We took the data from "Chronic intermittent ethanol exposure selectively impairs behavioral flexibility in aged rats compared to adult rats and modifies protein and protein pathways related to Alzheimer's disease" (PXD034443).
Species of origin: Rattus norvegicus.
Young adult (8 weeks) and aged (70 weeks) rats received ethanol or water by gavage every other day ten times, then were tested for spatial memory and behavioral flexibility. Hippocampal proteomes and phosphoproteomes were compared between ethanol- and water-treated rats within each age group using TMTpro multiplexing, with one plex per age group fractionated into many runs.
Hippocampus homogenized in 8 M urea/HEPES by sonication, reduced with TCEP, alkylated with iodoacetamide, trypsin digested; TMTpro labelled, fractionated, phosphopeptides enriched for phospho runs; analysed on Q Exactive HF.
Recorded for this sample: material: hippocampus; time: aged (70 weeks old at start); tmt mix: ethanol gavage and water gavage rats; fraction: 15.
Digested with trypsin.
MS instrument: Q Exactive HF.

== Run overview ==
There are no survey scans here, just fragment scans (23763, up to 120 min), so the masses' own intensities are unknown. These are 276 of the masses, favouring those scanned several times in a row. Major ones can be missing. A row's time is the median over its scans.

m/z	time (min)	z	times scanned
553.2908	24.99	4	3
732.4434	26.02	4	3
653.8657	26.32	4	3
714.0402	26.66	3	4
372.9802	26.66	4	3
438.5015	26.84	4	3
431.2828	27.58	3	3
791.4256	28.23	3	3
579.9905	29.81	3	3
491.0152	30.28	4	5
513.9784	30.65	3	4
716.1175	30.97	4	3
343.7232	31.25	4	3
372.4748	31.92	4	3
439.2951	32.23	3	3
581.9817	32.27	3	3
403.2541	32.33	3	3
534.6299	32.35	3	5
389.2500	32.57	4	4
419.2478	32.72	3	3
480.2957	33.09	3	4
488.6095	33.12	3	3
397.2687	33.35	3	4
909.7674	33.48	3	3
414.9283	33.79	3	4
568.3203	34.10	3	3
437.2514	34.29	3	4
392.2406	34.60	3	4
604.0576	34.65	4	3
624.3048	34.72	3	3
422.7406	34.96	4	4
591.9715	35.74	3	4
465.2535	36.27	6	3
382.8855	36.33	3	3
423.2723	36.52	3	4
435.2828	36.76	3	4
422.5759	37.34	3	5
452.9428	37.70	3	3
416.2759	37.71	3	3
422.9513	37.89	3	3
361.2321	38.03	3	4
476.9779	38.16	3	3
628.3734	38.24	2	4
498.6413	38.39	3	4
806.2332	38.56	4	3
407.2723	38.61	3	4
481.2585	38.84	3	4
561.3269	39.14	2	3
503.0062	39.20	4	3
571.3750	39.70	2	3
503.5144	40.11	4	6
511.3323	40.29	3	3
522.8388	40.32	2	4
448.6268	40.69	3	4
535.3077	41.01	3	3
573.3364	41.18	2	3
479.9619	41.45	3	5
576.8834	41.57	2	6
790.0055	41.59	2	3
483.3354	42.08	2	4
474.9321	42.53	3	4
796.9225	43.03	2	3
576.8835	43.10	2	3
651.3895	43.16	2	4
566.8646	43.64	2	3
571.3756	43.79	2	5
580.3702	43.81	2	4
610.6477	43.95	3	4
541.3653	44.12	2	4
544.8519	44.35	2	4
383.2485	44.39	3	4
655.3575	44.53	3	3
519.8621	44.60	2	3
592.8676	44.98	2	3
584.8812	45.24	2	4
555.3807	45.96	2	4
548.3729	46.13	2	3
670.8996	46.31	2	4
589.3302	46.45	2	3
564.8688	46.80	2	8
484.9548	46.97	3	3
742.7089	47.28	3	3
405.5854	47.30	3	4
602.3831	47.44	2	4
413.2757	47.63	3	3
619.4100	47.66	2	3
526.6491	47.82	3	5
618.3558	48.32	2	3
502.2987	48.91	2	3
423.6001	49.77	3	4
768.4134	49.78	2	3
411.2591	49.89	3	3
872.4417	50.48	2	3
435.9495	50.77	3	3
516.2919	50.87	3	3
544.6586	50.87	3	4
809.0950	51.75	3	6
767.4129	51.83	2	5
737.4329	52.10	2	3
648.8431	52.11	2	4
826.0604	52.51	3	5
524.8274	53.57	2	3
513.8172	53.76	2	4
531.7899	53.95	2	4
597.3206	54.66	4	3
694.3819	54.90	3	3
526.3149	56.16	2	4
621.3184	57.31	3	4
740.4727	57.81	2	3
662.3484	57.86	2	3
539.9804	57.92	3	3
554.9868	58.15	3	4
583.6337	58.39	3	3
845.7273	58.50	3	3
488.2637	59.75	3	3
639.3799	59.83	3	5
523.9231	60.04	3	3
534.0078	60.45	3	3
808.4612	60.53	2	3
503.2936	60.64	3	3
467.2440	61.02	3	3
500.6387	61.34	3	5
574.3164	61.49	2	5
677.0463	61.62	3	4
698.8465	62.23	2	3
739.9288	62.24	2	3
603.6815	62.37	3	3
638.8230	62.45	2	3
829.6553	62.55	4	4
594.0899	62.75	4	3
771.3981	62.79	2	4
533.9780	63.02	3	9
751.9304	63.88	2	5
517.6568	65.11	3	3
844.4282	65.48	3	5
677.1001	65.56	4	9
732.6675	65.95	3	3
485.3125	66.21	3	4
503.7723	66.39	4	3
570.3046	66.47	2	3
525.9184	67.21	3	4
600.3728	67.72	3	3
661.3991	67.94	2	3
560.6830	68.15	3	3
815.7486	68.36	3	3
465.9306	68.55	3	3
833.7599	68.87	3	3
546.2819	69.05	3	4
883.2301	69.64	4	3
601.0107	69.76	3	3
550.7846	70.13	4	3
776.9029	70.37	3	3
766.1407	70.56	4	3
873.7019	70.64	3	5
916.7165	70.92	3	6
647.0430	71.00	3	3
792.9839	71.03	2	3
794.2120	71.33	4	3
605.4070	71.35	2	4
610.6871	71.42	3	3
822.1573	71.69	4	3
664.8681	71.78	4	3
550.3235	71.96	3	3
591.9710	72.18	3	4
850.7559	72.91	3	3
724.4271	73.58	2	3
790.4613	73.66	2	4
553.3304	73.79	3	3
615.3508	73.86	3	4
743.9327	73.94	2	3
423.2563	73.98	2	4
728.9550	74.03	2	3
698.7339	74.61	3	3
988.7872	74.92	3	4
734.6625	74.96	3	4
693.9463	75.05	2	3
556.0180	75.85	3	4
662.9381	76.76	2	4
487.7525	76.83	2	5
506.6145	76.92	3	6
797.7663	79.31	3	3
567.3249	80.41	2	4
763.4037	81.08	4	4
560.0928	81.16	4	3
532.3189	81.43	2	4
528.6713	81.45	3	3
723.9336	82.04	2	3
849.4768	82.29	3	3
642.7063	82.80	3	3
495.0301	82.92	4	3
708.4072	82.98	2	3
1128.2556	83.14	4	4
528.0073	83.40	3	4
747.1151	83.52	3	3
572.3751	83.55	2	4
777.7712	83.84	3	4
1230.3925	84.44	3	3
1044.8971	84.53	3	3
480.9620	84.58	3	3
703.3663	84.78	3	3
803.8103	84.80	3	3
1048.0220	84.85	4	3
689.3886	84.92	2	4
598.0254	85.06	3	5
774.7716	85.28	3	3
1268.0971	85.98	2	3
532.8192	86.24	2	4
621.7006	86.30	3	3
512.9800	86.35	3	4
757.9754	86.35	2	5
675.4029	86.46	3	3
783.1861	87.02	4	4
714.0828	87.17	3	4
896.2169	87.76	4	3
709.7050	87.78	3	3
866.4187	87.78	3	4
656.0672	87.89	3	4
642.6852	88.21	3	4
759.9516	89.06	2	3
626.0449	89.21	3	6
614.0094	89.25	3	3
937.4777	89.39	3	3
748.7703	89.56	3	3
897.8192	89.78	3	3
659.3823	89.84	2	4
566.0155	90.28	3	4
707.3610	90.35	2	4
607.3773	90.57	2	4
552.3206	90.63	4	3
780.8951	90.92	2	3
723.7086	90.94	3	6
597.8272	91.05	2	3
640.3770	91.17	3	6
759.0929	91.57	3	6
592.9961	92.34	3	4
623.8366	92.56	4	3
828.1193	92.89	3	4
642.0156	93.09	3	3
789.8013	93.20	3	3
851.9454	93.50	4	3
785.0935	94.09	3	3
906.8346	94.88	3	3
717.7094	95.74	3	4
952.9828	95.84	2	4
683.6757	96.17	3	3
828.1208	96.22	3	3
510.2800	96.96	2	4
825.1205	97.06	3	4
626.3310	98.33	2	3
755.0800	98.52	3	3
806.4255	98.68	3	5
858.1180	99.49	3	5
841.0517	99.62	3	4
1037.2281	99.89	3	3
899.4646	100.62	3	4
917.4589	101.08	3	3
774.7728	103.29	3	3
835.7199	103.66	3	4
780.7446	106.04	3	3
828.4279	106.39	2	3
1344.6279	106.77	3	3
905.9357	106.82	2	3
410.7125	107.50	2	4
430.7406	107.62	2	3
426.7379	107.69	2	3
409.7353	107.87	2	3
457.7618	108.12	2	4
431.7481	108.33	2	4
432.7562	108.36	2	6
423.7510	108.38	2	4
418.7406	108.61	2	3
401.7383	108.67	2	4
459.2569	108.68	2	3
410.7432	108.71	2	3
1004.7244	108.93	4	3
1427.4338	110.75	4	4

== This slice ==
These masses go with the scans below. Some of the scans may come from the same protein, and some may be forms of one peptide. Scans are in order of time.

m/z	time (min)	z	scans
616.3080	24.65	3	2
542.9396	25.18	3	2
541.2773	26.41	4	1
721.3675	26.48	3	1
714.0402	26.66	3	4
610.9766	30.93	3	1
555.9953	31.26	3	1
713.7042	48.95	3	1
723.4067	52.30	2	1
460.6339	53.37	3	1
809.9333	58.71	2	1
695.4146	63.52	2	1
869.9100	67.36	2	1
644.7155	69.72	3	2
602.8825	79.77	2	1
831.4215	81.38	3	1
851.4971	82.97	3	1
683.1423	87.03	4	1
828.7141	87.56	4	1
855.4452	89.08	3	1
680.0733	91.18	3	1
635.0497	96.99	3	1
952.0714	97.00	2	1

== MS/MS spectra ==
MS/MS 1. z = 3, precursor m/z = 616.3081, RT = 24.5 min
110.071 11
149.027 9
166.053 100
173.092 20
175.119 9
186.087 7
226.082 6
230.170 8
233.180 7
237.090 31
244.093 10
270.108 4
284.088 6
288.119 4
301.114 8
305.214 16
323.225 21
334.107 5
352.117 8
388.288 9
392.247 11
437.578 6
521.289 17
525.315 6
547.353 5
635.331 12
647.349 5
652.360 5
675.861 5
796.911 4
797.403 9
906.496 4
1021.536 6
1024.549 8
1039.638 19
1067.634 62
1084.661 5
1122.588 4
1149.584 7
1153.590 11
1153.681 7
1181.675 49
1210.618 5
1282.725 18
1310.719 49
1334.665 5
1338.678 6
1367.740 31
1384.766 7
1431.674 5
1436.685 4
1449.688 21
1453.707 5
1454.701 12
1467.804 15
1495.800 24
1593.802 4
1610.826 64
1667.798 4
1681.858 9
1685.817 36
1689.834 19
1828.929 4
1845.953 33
Candidates:
1. [TMTpro]-SENK[TMTpro]NEGQDAM[Oxidation], probability 0.99
From: Neuroplastin (Nptn, P97546)
Ion assignments:
  166.053 y1+
  173.092 y2-CH4SO+
  186.087 int. GQ
  226.082 int. EN-H2O
  237.090 y2+
  244.093 int. EN
  288.119 y3-CH4SO+
  301.114 int. NEG
  305.214 whole tag
  334.107 y3-H2O+
  352.117 y3+
  392.247 b1+
  521.289 b2+
  525.315 b4-H2O++
  547.353 int. NK[TMTpro]
  635.331 b3+
  647.349 b6-NH3++
  675.861 b7-NH3++
  796.911 b9-H2O++
  797.403 b9-NH3++
  1039.638 a4+
  1067.634 b4+
  1153.681 a5+
  1181.675 b5+
  1282.725 a6+
  1310.719 b6+
  1367.740 b7+
  1467.804 a8+
  1495.800 b8+
  1593.802 b9-NH3+
  1610.826 b9+
  1681.858 b10+

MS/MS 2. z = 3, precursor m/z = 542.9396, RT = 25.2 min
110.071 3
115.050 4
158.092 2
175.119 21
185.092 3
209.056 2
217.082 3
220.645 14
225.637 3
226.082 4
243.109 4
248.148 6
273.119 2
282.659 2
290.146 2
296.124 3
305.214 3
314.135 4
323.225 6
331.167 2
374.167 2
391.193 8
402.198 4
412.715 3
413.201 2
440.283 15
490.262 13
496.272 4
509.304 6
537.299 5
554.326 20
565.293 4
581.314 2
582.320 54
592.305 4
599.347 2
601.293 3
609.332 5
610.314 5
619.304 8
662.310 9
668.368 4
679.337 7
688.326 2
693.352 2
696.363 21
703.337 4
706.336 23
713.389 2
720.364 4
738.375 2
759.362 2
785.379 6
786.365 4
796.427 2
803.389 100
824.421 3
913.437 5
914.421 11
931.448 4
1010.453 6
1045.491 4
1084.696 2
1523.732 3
Candidates:
1. [TMTpro]-NYNQPSEVTDR, probability 0.99
From: CaM kinase-like vesicle-associated protein (Camkv, Q63092)
Ion assignments:
  158.092 y1-NH3+
  175.119 y1+
  185.092 int. PS
  217.082 int. SE
  243.109 int. NQ
  273.119 y2-NH3+
  290.146 y2+
  296.124 int. PSE-H2O
  305.214 whole tag
  314.135 int. PSE
  374.167 y3-NH3+
  391.193 y3+
  402.198 y7++
  413.201 int. PSEV
  490.262 y4+
  554.326 a2+
  565.293 b2-NH3+
  582.320 b2+
  601.293 y5-H2O+
  619.304 y5+
  668.368 a3+
  679.337 b3-NH3+
  688.326 y6-H2O+
  696.363 b3+
  706.336 y6+
  785.379 y7-H2O+
  786.365 y7-NH3+
  796.427 a4+
  803.389 y7+
  824.421 b4+
  913.437 y8-H2O+
  914.421 y8-NH3+
  931.448 y8+
  1045.491 y9+

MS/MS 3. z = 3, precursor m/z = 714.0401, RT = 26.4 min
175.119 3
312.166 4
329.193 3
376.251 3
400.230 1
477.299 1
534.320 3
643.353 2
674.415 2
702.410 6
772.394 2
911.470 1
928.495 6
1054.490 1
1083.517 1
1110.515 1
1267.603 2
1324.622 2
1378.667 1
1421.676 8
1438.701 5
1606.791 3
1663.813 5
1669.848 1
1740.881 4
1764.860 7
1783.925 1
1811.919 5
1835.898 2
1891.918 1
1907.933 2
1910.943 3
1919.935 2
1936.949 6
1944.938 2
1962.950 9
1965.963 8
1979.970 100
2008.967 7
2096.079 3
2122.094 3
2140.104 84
Candidates:
1. [TMTpro]-ATGPAPGPSGDRETAAAPGR, probability 0.99
From: Microtubule-associated protein 6 (Map6, Q63560)
Ion assignments:
  175.119 y1+
  312.166 y3-NH3+
  329.193 y3+
  376.251 b1+
  400.230 y4+
  477.299 b2+
  534.320 b3+
  643.353 y7+
  674.415 a5+
  702.410 b5+
  772.394 y8+
  911.470 y9-NH3+
  928.495 y9+
  1083.517 y11-NH3+
  1267.603 y13-NH3+
  1324.622 y14-NH3+
  1421.676 y15-NH3+
  1438.701 y15+
  1606.791 y17+
  1663.813 y18+
  1669.848 b15+
  1740.881 b16+
  1764.860 y19+
  1783.925 a17+
  1811.919 b17+
  2140.104 parent+

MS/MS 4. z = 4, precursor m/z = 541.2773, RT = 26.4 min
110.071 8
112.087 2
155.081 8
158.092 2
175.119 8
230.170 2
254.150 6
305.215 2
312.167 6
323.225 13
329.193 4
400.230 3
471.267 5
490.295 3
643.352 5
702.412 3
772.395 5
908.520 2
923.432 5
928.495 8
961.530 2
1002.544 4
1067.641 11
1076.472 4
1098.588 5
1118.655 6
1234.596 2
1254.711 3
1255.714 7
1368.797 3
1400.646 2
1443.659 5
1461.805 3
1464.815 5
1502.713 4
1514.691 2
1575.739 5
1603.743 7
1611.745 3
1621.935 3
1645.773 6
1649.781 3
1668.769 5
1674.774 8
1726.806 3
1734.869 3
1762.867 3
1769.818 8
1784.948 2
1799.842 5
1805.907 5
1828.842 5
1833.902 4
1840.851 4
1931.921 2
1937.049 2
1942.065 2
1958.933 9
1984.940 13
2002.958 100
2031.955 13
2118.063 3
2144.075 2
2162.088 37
Candidates:
1. [TMTpro]-ATGPAPGPSGDRETAAAPGR and a sodium ion in place of a proton (+21.982 Da), position not fixed by the fragments, probability 0.40
From: Microtubule-associated protein 6 (Map6, Q63560), if the peptide is right
Ion assignments:
  112.087 Imm-R-NH3
  158.092 y1-NH3+
  175.119 y1+
  305.215 whole tag
  312.167 y3-NH3+
  329.193 y3+
  400.230 y4+
  471.267 y5+
  643.352 y7+
  702.412 b5+
  772.395 y8+
  928.495 y9+
  1234.596 b11+
  1443.659 y15-NH3+
  1502.713 b13-NH3+
  1514.691 y16-NH3+
  1611.745 y17-NH3+
  1668.769 y18-NH3+
  1734.869 a16+
  1762.867 b16+
  1769.818 y19-NH3+
  1805.907 a17+
  1833.902 b17+
  2162.088 parent+

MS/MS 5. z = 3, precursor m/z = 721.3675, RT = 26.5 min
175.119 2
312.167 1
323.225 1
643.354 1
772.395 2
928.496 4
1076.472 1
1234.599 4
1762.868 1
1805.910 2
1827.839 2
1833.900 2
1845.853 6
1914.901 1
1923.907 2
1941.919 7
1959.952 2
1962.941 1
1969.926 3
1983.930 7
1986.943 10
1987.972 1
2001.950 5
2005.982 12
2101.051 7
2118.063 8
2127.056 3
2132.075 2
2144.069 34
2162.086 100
Candidates:
1. [TMTpro]-ATGPAPGPSGDRETAAAPGR with a sodium ion in place of a proton (+21.982 Da); the site is not settled, probability 0.40
From: Microtubule-associated protein 6 (Map6, Q63560), if the peptide is right
Ion assignments:
  175.119 y1+
  312.167 y3-NH3+
  643.354 y7+
  772.395 y8+
  928.496 y9+
  1234.599 b11+
  1762.868 b16+
  1805.910 a17+
  1833.900 b17+
  1987.972 b19+
  2162.086 parent+

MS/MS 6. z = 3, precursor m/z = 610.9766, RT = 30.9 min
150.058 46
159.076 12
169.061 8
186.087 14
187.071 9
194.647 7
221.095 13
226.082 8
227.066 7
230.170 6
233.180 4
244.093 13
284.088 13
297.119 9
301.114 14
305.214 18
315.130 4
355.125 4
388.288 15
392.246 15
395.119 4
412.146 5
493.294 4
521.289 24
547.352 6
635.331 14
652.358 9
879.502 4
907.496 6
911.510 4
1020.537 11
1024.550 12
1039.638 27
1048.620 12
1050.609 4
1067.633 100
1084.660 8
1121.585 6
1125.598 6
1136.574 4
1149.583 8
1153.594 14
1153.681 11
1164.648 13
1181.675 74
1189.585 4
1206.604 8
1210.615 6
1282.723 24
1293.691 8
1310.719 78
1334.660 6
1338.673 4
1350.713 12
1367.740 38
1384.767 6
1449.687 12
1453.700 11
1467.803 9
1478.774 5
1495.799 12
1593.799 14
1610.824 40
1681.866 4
Relative to scan 1, this peptide measures about 15.99 Da lighter. Shared peaks include that scan's b3+, b4+, b5+, b6+, b7+, b8+, b9+ and b10+. Moved by the same mass: scan 1's y1+ to 150.058, y2+ to 221.095.
Candidates:
1. [TMTpro]-SENK[TMTpro]NEGQDAM, probability 0.99
From: Neuroplastin (Nptn, P97546)
Ion assignments:
  150.058 y1+
  159.076 int. EG-CO
  169.061 int. EG-H2O
  186.087 int. GQ
  187.071 int. EG
  221.095 y2+
  226.082 int. EN-H2O
  244.093 int. EN
  297.119 int. EGQ-H2O
  301.114 int. NEG
  305.214 whole tag
  315.130 int. EGQ
  392.246 b1+
  493.294 a2+
  521.289 b2+
  547.352 int. NK[TMTpro]
  635.331 b3+
  1039.638 a4+
  1050.609 b4-NH3+
  1067.633 b4+
  1153.681 a5+
  1164.648 b5-NH3+
  1181.675 b5+
  1282.723 a6+
  1293.691 b6-NH3+
  1310.719 b6+
  1350.713 b7-NH3+
  1367.740 b7+
  1467.803 a8+
  1478.774 b8-NH3+
  1495.799 b8+
  1593.799 b9-NH3+
  1610.824 b9+
  1681.866 b10+

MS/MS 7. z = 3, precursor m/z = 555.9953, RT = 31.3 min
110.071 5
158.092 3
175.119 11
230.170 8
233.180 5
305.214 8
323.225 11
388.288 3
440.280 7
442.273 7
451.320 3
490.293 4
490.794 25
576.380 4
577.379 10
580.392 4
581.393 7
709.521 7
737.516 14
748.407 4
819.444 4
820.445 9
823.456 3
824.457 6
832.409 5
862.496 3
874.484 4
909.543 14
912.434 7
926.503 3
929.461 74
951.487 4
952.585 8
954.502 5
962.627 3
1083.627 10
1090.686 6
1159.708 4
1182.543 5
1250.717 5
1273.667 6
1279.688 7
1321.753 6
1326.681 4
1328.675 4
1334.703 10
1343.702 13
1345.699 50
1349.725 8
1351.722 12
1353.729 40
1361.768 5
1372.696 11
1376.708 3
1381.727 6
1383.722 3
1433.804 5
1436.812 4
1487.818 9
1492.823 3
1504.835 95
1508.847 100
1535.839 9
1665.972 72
Candidates:
1. [TMTpro]-K[TMTpro]PGAQC[Carbamidomethyl]ALGR, probability 0.99
From: VPS10 domain-containing receptor SorCS3 (Sorcs3, D4A2I9)
Ion assignments:
  158.092 y1-NH3+
  175.119 y1+
  305.214 whole tag
  709.521 a1+
  737.516 b1+
  832.409 y8+
  912.434 y9-NH3+
  929.461 y9+
  962.627 b4+
  1090.686 b5+
  1250.717 b6+
  1321.753 b7+
  1665.972 parent+

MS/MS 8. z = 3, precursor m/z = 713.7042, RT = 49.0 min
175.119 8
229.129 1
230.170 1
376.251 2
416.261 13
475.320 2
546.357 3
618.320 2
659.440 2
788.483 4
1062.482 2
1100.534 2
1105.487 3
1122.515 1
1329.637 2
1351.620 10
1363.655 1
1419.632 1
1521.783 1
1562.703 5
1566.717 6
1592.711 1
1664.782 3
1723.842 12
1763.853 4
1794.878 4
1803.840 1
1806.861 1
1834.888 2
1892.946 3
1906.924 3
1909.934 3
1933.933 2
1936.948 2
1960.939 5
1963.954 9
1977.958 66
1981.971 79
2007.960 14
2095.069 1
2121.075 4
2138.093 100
Candidates:
1. [TMTpro]-AVAIETQPAQGESDAVAR with a sodium ion in place of a proton (+21.982 Da); the site is not settled, probability 0.90
From: Microtubule-associated protein 6 (Map6, Q63560)
Ion assignments:
  175.119 y1+
  229.129 y2-NH3+
  376.251 b1+
  416.261 y4+
  475.320 b2+
  546.357 b3+
  618.320 y6+
  659.440 b4+
  1100.534 y11+
  1329.637 y13+
  1521.783 b12+
  1664.782 y16+
  1723.842 b14+
  1763.853 y17+
  1794.878 b15+

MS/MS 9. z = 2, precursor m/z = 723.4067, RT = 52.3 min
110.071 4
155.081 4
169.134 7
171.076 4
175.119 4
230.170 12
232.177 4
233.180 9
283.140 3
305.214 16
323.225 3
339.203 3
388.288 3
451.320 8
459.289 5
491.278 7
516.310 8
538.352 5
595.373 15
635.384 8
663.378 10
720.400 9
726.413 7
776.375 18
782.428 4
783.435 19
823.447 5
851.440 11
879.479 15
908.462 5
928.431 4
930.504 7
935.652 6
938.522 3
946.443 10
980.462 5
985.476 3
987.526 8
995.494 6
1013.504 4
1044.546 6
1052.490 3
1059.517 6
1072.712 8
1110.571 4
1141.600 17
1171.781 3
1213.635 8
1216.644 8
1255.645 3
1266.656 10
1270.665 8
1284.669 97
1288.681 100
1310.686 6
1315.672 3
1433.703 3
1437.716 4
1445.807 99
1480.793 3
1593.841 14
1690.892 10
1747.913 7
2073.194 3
Candidates:
1. [TMTpro]-PGGFGMGSK[TMTpro], probability 0.99
From: Auxilin (Dnajc6, A0A8I6AMT9)
Ion assignments:
  305.214 whole tag
  451.320 y1+
  459.289 b2+
  516.310 b3+
  538.352 y2+
  595.373 y3+
  635.384 a4+
  663.378 b4+
  720.400 b5+
  726.413 y4+
  783.435 y5+
  823.447 a6+
  851.440 b6+
  908.462 b7+
  930.504 y6+
  987.526 y7+
  995.494 b8+
  1044.546 y8+
  1445.807 parent+

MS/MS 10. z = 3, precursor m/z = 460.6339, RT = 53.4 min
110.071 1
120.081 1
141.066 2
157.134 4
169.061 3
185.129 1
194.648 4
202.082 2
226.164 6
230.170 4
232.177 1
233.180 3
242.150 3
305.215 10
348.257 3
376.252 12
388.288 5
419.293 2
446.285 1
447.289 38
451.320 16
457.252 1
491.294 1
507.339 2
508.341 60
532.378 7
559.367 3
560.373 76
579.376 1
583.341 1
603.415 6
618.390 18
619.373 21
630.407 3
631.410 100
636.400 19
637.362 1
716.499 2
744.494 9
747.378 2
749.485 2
Candidates:
1. [TMTpro]-AALAIQGK[TMTpro], probability 0.99
From: Purkinje cell protein 4-like 1 (Pcp4l1, A0A8I6AUS6)
Ion assignments:
  157.134 int. AL-CO
  185.129 int. AL
  226.164 y1++
  242.150 int. IQ
  305.215 whole tag
  348.257 a1+
  376.252 b1+
  419.293 a2+
  447.289 b2+
  451.320 y1+
  508.341 y2+
  532.378 a3+
  560.373 b3+
  603.415 a4+
  618.390 y3-H2O+
  619.373 y3-NH3+
  631.410 b4+
  636.400 y3+
  716.499 a5+
  744.494 b5+
  749.485 y4+

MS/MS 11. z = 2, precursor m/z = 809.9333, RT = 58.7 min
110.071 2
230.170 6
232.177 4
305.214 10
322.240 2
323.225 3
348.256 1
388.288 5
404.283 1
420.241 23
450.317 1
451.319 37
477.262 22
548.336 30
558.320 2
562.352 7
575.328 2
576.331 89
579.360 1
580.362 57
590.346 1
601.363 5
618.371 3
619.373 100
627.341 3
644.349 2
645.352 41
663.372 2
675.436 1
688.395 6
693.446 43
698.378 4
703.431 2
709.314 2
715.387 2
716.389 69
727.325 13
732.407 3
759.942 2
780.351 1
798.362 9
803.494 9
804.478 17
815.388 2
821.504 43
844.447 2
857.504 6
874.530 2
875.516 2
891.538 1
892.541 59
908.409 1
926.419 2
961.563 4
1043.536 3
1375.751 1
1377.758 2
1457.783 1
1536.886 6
Candidates:
1. [TMTpro]-DGVC[Trioxidation]AQIEK[TMTpro], probability 0.90
From: CaM kinase-like vesicle-associated protein (Camkv, Q63092)
Ion assignments:
  305.214 whole tag
  420.241 b1+
  451.319 y1+
  477.262 b2+
  548.336 a3+
  558.320 b3-H2O+
  562.352 y2-H2O+
  576.331 b3+
  580.362 y2+
  675.436 y3-H2O+
  693.446 y3+
  709.314 b4-H2O+
  727.325 b4+
  780.351 b5-H2O+
  798.362 b5+
  803.494 y4-H2O+
  804.478 y4-NH3+
  821.504 y4+
  874.530 y5-H2O+
  875.516 y5-NH3+
  892.541 y5+
  908.409 b6-H2O+
  926.419 b6+
  1043.536 y6+

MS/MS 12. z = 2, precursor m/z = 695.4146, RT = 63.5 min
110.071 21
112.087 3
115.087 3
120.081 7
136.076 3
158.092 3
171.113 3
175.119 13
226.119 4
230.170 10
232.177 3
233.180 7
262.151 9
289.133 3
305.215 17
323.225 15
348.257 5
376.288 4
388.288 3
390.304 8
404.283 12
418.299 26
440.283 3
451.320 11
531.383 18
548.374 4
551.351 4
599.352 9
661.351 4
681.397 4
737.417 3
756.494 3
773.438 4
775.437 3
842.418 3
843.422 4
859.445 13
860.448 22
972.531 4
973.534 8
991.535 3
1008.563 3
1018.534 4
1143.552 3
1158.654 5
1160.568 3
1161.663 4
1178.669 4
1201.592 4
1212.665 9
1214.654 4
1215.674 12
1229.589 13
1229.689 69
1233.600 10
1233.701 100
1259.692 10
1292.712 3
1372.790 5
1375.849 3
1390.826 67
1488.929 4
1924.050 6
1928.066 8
Candidates:
1. [TMTpro]-LIPQAGTVMR, probability 0.90
From: Ribosomal protein S6 kinase related (Bltp2, F1LSX1)
Ion assignments:
  112.087 Imm-R-NH3
  158.092 y1-NH3+
  175.119 y1+
  289.133 y2-NH3+
  305.215 whole tag
  390.304 a1+
  418.299 b1+
  531.383 b2+
  756.494 b4+
  842.418 y8-NH3+
  859.445 y8+
  972.531 y9+

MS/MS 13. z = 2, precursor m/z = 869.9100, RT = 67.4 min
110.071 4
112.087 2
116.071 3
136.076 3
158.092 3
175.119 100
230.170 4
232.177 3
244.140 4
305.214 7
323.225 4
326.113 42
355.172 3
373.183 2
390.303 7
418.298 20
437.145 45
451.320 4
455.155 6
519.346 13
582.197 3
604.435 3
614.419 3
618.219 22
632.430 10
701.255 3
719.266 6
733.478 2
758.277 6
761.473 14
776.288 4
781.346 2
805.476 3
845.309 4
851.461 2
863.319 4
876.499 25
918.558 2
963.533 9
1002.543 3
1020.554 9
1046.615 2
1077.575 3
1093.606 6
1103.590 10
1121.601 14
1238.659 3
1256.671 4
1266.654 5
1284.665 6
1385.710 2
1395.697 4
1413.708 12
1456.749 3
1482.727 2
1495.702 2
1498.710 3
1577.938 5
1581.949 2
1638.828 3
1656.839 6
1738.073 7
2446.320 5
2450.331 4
Candidates:
1. [TMTpro]-LTLEDSGTYEC[Trioxidation]R, probability 0.90
From: Neuroplastin (Nptn, P97546)
Ion assignments:
  112.087 Imm-R-NH3
  136.076 Imm-Y
  158.092 y1-NH3+
  175.119 y1+
  305.214 whole tag
  326.113 y2+
  390.303 a1+
  418.298 b1+
  437.145 y3-H2O+
  455.155 y3+
  519.346 b2+
  604.435 a3+
  614.419 b3-H2O+
  618.219 y4+
  632.430 b3+
  701.255 y5-H2O+
  719.266 y5+
  733.478 a4+
  758.277 y6-H2O+
  761.473 b4+
  776.288 y6+
  845.309 y7-H2O+
  863.319 y7+
  876.499 b5+
  963.533 b6+
  1002.543 b7-H2O+
  1020.554 b7+
  1093.606 a8+
  1103.590 b8-H2O+
  1121.601 b8+
  1256.671 a9+
  1266.654 b9-H2O+
  1284.665 b9+
  1385.710 a10+
  1395.697 b10-H2O+
  1413.708 b10+

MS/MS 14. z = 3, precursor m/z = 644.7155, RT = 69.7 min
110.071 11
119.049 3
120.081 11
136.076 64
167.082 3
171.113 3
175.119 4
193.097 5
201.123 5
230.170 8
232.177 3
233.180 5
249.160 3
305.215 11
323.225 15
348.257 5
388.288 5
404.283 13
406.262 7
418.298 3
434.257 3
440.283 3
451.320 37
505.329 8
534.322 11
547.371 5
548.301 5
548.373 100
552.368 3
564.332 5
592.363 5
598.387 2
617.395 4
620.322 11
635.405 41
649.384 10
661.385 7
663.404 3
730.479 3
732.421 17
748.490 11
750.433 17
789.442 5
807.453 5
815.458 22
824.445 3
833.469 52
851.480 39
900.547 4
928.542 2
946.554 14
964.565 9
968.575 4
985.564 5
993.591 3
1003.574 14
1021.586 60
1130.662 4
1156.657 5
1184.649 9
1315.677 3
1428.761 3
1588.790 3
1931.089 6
Candidates:
1. [TMTpro]-VTSGTTLGYLSPK[TMTpro], probability 0.99
From: Double-stranded RNA-binding protein Staufen homolog 2 (Stau2, Q68SB1)
Ion assignments:
  136.076 Imm-Y
  171.113 int. LG
  201.123 int. LS
  305.215 whole tag
  404.283 b1+
  451.320 y1+
  505.329 b2+
  548.373 y2+
  592.363 b3+
  617.395 y3-H2O+
  635.405 y3+
  649.384 b4+
  730.479 y4-H2O+
  732.421 b5-H2O+
  748.490 y4+
  750.433 b5+
  833.469 b6-H2O+
  851.480 b6+
  946.554 b7-H2O+
  964.565 b7+
  968.575 y6+
  993.591 a8+
  1003.574 b8-H2O+
  1021.586 b8+
  1156.657 a9+
  1184.649 b9+

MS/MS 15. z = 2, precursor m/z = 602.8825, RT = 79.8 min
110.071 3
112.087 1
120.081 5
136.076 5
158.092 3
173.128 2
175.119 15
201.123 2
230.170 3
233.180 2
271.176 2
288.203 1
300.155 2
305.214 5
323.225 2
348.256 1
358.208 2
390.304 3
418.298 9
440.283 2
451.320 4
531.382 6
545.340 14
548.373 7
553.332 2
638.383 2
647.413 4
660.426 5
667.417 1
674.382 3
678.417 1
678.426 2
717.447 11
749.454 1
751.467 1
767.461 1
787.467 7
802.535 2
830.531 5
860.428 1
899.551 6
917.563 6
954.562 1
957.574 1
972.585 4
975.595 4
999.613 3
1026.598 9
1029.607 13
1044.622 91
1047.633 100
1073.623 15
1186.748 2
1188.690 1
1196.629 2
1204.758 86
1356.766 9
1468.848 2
Candidates:
1. [TMTpro]-LLEGLSLR, probability 0.99
From: PDZ domain-containing protein 8 (Pdzd8, D3ZXY2)
Ion assignments:
  112.087 Imm-R-NH3
  158.092 y1-NH3+
  175.119 y1+
  271.176 y2-NH3+
  288.203 y2+
  305.214 whole tag
  358.208 y3-NH3+
  390.304 a1+
  418.298 b1+
  531.382 b2+
  545.340 y5+
  660.426 b3+
  674.382 y6+
  717.447 b4+
  787.467 y7+
  802.535 a5+
  830.531 b5+
  899.551 b6-H2O+
  917.563 b6+
  1204.758 parent+

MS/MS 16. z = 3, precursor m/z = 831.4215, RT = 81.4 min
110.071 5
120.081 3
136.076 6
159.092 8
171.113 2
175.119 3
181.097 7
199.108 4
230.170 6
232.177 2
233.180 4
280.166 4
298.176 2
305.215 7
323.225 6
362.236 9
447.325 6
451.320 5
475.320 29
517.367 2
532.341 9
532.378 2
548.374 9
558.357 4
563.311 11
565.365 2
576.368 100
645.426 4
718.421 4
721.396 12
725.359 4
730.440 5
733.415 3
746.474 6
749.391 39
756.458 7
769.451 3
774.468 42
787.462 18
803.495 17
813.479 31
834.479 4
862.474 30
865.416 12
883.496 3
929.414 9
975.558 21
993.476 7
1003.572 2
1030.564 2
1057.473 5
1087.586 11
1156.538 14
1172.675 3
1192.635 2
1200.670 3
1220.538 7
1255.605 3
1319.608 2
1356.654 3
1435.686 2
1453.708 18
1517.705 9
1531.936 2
Candidates:
1. [TMTpro]-SNGWILPTVYQGM[Oxidation]YNATTR, probability 0.99
From: Aflatoxin B1 aldehyde reductase member 2 (Akr7a2, Q8CG45)
Ion assignments:
  136.076 Imm-Y
  159.092 Imm-W
  175.119 y1+
  280.166 int. PTV-H2O
  298.176 int. PTV
  305.215 whole tag
  563.311 b3+
  721.396 a4+
  725.359 y6+
  749.391 b4+
  834.479 a5+
  862.474 b5+
  865.416 y8-CH4SO+
  929.414 y8+
  975.558 b6+
  993.476 y9-CH4SO+
  1057.473 y9+
  1156.538 y10-CH4SO+
  1220.538 y10+
  1255.605 y11-CH4SO+
  1319.608 y11+
  1356.654 y12-CH4SO+
  1453.708 y13-CH4SO+
  1517.705 y13+

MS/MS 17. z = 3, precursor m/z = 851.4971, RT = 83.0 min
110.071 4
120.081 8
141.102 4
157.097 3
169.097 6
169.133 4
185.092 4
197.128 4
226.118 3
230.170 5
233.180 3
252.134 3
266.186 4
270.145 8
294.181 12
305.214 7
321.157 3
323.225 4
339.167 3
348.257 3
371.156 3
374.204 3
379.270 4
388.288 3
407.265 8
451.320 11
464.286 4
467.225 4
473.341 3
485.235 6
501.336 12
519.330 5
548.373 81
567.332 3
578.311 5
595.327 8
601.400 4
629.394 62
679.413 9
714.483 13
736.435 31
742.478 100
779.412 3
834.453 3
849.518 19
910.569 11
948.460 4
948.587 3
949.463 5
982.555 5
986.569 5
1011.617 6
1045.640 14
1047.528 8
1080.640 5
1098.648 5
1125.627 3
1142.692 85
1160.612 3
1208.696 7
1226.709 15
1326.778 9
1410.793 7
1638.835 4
Candidates:
1. [TMTpro]-PVQIPATSQPSPPVLGMPK[TMTpro], probability 0.99
From: Microtubule-associated protein 6 (Map6, Q63560)
Ion assignments:
  141.102 int. PA-CO
  157.097 int. PS-CO
  169.097 int. PA
  169.133 int. PV-CO
  185.092 int. PS
  197.128 int. PV
  226.118 int. QP
  252.134 int. PAT-H2O
  270.145 int. PAT
  294.181 int. PPV
  305.214 whole tag
  407.265 int. PPVL
  451.320 y1+
  464.286 int. PPVLG
  473.341 a2+
  485.235 int. PATSQ
  501.336 b2+
  548.373 y2+
  595.327 int. PPVLGM
  601.400 a3+
  629.394 b3+
  679.413 y3+
  714.483 a4+
  736.435 y4+
  742.478 b4+
  849.518 y5+
  910.569 b6+
  948.587 y6+
  1011.617 b7+
  1045.640 y7+
  1080.640 b8-H2O+
  1098.648 b8+
  1142.692 y8+
  1208.696 b9-H2O+
  1226.709 b9+
  1326.778 y10+
  1410.793 b11+

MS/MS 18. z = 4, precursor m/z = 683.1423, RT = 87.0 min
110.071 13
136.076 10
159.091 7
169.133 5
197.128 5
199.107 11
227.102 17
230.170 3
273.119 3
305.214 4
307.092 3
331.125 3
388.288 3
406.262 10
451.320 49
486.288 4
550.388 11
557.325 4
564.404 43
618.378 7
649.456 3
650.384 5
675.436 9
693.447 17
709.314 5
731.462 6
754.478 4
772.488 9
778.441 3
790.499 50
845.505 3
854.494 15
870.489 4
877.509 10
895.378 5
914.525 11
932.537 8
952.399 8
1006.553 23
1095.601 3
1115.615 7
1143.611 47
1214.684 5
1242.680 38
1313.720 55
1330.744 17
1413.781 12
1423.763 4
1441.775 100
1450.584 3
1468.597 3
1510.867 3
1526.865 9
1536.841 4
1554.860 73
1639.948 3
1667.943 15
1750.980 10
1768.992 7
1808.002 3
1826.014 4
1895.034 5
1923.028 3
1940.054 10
Candidates:
1. [TMTpro]-TPFQVEHVAQLLTGNPELK[TMTpro], probability 0.99
From: m7GpppX diphosphatase (Dcps, Q8K4F7)
Ion assignments:
  110.071 Imm-H
  199.107 int. PE-CO
  227.102 int. PE
  273.119 int. TGN
  305.214 whole tag
  406.262 b1+
  451.320 y1+
  564.404 y2+
  650.384 b3+
  675.436 y3-H2O+
  693.447 y3+
  772.488 y4-H2O+
  778.441 b4+
  790.499 y4+
  877.509 b5+
  1006.553 b6+
  1115.615 a7+
  1143.611 b7+
  1214.684 a8+
  1242.680 b8+
  1313.720 b9+
  1413.781 a10+
  1423.763 b10-H2O+
  1441.775 b10+
  1526.865 a11+
  1536.841 b11-H2O+
  1554.860 b11+
  1639.948 a12+
  1667.943 b12+
  1750.980 b13-H2O+
  1768.992 b13+
  1808.002 b14-H2O+
  1826.014 b14+
  1923.028 b15-NH3+
  1940.054 b15+

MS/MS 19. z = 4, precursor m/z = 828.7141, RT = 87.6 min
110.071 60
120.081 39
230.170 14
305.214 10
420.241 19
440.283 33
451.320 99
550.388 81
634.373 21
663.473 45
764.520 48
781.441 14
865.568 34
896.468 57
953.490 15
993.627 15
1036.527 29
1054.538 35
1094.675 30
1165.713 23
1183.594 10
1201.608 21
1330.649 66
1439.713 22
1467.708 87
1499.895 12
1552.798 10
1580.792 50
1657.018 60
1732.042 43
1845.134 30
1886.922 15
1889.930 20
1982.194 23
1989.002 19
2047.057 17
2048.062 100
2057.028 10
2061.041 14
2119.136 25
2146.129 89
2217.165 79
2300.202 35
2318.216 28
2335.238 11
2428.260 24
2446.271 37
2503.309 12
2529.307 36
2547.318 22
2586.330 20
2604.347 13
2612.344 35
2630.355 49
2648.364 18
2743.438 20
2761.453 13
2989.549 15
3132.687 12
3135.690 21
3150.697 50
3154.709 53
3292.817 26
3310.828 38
Candidates: not identified

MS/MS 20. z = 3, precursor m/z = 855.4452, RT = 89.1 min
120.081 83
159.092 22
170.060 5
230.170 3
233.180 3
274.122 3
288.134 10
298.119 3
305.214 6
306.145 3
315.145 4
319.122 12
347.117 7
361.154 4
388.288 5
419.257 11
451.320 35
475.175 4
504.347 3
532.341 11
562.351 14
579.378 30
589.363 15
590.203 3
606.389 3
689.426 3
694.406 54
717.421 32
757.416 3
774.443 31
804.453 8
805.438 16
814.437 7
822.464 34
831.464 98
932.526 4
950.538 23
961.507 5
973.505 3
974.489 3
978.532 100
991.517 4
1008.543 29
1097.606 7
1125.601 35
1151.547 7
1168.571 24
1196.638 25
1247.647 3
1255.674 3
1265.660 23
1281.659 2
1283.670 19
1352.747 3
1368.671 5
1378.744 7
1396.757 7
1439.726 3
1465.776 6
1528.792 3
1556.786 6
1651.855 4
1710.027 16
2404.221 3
Candidates:
1. [TMTpro]-NLGQGGFFASLC[Carbamidomethyl]WQDQK[TMTpro], probability 0.99
From: Auxilin (Dnajc6, A0A8I6AMT9)
Ion assignments:
  120.081 Imm-F
  159.092 Imm-W
  274.122 int. LC[Carbamidomethyl]
  288.134 int. FAS-H2O
  305.214 whole tag
  306.145 int. FAS
  315.145 int. WQ
  319.122 int. C[Carbamidomethyl]W-CO
  347.117 int. C[Carbamidomethyl]W
  361.154 int. SLC[Carbamidomethyl]
  419.257 b1+
  451.320 y1+
  475.175 int. C[Carbamidomethyl]WQ
  504.347 a2+
  532.341 b2+
  562.351 y2-NH3+
  579.378 y2+
  589.363 b3+
  590.203 int. C[Carbamidomethyl]WQD
  689.426 a4+
  694.406 y3+
  717.421 b4+
  757.416 b5-NH3+
  774.443 b5+
  804.453 y4-H2O+
  805.438 y4-NH3+
  814.437 b6-NH3+
  822.464 y4+
  831.464 b6+
  950.538 a7+
  961.507 b7-NH3+
  978.532 b7+
  991.517 y5-NH3+
  1008.543 y5+
  1097.606 a8+
  1125.601 b8+
  1151.547 y6-NH3+
  1168.571 y6+
  1196.638 b9+
  1255.674 a10+
  1265.660 b10-H2O+
  1281.659 y7+
  1283.670 b10+
  1378.744 b11-H2O+
  1396.757 b11+
  1439.726 y9+
  1528.792 a12+
  1556.786 b12+

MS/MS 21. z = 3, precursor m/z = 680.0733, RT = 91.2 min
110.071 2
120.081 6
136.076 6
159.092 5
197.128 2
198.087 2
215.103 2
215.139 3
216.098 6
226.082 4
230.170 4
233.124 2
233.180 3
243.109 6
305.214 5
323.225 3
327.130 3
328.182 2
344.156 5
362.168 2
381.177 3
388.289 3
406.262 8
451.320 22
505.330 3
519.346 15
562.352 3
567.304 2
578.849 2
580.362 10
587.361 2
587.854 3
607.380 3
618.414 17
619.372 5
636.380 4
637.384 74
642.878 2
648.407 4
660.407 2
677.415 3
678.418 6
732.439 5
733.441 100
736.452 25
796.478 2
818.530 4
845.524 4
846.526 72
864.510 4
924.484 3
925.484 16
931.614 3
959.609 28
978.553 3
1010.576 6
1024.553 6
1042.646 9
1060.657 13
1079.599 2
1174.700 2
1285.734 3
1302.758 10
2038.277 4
Candidates:
1. [TMTpro]-TLVDLLTNQVGEK[TMTpro], probability 0.99
From: Cullin-9 (Cul9, A0A0G2K652)
Ion assignments:
  197.128 int. LT-H2O
  198.087 int. TN-H2O
  215.103 int. VD
  215.139 int. LT
  216.098 int. TN
  243.109 int. NQ
  305.214 whole tag
  344.156 int. TNQ
  406.262 b1+
  451.320 y1+
  519.346 b2+
  562.352 y2-H2O+
  580.362 y2+
  618.414 b3+
  619.372 y3-H2O+
  637.384 y3+
  733.441 b4+
  736.452 y4+
  818.530 a5+
  846.526 b5+
  864.510 y5+
  931.614 a6+
  959.609 b6+
  978.553 y6+
  1042.646 b7-H2O+
  1060.657 b7+
  1079.599 y7+
  1174.700 b8+
  1285.734 b9-NH3+
  1302.758 b9+

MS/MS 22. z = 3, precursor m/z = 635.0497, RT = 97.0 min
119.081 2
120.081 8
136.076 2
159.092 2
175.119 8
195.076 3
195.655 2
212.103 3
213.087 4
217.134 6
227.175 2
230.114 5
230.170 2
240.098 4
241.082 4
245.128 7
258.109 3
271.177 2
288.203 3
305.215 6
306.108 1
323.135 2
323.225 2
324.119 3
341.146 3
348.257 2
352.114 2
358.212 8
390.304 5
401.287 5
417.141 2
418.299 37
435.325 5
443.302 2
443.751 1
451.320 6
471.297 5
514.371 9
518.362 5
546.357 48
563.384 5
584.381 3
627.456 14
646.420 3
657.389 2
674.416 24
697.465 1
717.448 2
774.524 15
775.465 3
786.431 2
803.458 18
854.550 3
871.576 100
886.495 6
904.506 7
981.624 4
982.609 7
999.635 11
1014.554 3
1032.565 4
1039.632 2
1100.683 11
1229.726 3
Candidates:
1. [TMTpro]-LQQETQPFLLLLR, probability 0.99
From: Cullin-9 (Cul9, A0A0G2K652)
Ion assignments:
  120.081 Imm-F
  175.119 y1+
  212.103 int. TQ-H2O
  217.134 int. PF-CO
  227.175 int. LL
  230.114 int. TQ
  240.098 int. QE-H2O
  245.128 int. PF
  258.109 int. QE
  271.177 y2-NH3+
  288.203 y2+
  305.215 whole tag
  358.212 int. PFL
  390.304 a1+
  401.287 y3+
  418.299 b1+
  471.297 int. PFLL
  514.371 y4+
  518.362 a2+
  546.357 b2+
  584.381 int. PFLLL
  627.456 y5+
  646.420 a3+
  657.389 b3-NH3+
  674.416 b3+
  697.465 int. PFLLLL
  774.524 y6+
  775.465 a4+
  786.431 b4-NH3+
  803.458 b4+
  854.550 y7-NH3+
  871.576 y7+
  886.495 b5-H2O+
  904.506 b5+
  982.609 y8-NH3+
  999.635 y8+
  1014.554 b6-H2O+
  1032.565 b6+
  1100.683 y9+
  1229.726 y10+

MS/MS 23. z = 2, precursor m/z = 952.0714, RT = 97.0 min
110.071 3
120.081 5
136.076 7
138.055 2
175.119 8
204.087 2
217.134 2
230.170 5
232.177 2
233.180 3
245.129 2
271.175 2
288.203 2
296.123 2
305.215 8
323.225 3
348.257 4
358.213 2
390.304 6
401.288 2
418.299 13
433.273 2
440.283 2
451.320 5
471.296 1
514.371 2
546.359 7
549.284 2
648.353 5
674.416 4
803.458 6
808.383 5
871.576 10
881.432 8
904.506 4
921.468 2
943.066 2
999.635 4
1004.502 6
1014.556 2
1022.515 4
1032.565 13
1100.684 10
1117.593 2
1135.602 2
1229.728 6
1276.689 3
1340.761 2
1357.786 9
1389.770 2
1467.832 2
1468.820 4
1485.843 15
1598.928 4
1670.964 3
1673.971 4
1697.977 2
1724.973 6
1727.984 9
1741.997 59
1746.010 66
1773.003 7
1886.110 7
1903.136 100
Same neutral mass as scan 22, in a different charge state and at about the same time. Shared peaks include scan 22's y1+, y2+, y3+, y4+, y7+, y8+, y9+ and y10+.
Candidates:
1. [TMTpro]-LQQETQPFLLLLR, probability 0.99
From: Cullin-9 (Cul9, A0A0G2K652)
Ion assignments:
  120.081 Imm-F
  175.119 y1+
  271.175 y2-NH3+
  288.203 y2+
  305.215 whole tag
  358.213 int. PFL
  390.304 a1+
  401.288 y3+
  418.299 b1+
  471.296 int. PFLL
  514.371 y4+
  546.359 b2+
  674.416 b3+
  803.458 b4+
  871.576 y7+
  904.506 b5+
  943.066 parent-H2O++
  999.635 y8+
  1014.556 b6-H2O+
  1032.565 b6+
  1100.684 y9+
  1229.728 y10+
  1276.689 b8+
  1340.761 y11-NH3+
  1357.786 y11+
  1389.770 b9+
  1467.832 y12-H2O+
  1468.820 y12-NH3+
  1485.843 y12+
  1903.136 parent+

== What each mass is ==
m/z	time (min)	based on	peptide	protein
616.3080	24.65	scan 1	[TMTpro]-SENK[TMTpro]NEGQDAM[Oxidation]	Nptn
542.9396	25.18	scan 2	[TMTpro]-NYNQPSEVTDR	Camkv
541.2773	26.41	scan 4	[TMTpro]-ATGPAPGPSGDRETAAAPGR plus a sodium ion in place of a proton (+21.982 Da), site not determined (only a guess)	Map6, if the peptide is right
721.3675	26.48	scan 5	[TMTpro]-ATGPAPGPSGDRETAAAPGR, carrying a sodium ion in place of a proton (+21.982 Da) at an undetermined site (only a guess)	Map6, if the peptide is right
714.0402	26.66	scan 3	[TMTpro]-ATGPAPGPSGDRETAAAPGR	Map6
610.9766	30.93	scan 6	[TMTpro]-SENK[TMTpro]NEGQDAM	Nptn
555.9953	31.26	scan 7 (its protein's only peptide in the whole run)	[TMTpro]-K[TMTpro]PGAQC[Carbamidomethyl]ALGR	Sorcs3 (rests on one peptide)
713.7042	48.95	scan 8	[TMTpro]-AVAIETQPAQGESDAVAR + a sodium ion in place of a proton (+21.982 Da) (site open)	Map6
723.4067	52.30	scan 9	[TMTpro]-PGGFGMGSK[TMTpro]	Dnajc6
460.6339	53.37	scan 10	[TMTpro]-AALAIQGK[TMTpro]	Pcp4l1
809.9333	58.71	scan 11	[TMTpro]-DGVC[Trioxidation]AQIEK[TMTpro]	Camkv
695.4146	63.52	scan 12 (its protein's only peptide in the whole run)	[TMTpro]-LIPQAGTVMR	Bltp2 (rests on one peptide)
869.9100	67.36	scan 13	[TMTpro]-LTLEDSGTYEC[Trioxidation]R	Nptn
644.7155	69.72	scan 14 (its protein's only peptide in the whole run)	[TMTpro]-VTSGTTLGYLSPK[TMTpro]	Stau2 (rests on one peptide)
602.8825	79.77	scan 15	[TMTpro]-LLEGLSLR	Pdzd8
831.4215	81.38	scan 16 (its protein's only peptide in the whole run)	[TMTpro]-SNGWILPTVYQGM[Oxidation]YNATTR	Akr7a2 (rests on one peptide)
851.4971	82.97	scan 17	[TMTpro]-PVQIPATSQPSPPVLGMPK[TMTpro]	Map6
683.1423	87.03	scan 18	[TMTpro]-TPFQVEHVAQLLTGNPELK[TMTpro]	Dcps
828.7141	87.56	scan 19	unknown	-
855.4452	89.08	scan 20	[TMTpro]-NLGQGGFFASLC[Carbamidomethyl]WQDQK[TMTpro]	Dnajc6
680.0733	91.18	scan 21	[TMTpro]-TLVDLLTNQVGEK[TMTpro]	Cul9
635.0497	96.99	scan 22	[TMTpro]-LQQETQPFLLLLR	Cul9
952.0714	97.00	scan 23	[TMTpro]-LQQETQPFLLLLR	Cul9

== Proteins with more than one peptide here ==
- Scans 1, 6 and 13: 2 peptides of Neuroplastin (Nptn, P97546). These scans cover residues 106-117 and 245-255 of its 393 residues.
- Scans 2 and 11: 2 peptides of CaM kinase-like vesicle-associated protein (Camkv, Q63092). These scans cover residues 13-23 and 298-306 of its 504 residues.
- Scans 3, 8 and 17: 3 peptides of Microtubule-associated protein 6 (Map6, Q63560). These scans cover residues 60-97 and 175-193 of its 952 residues. Scans 4 and 5 may belong here too.
- Scans 9 and 20: 2 peptides of Auxilin (Dnajc6, A0A8I6AMT9). These scans cover residues 474-490 and 700-708 of its 968 residues.
- Scans 21, 22 and 23: 2 peptides of Cullin-9 (Cul9, A0A0G2K652). These scans cover residues 725-737 and 980-992 of its 2541 residues.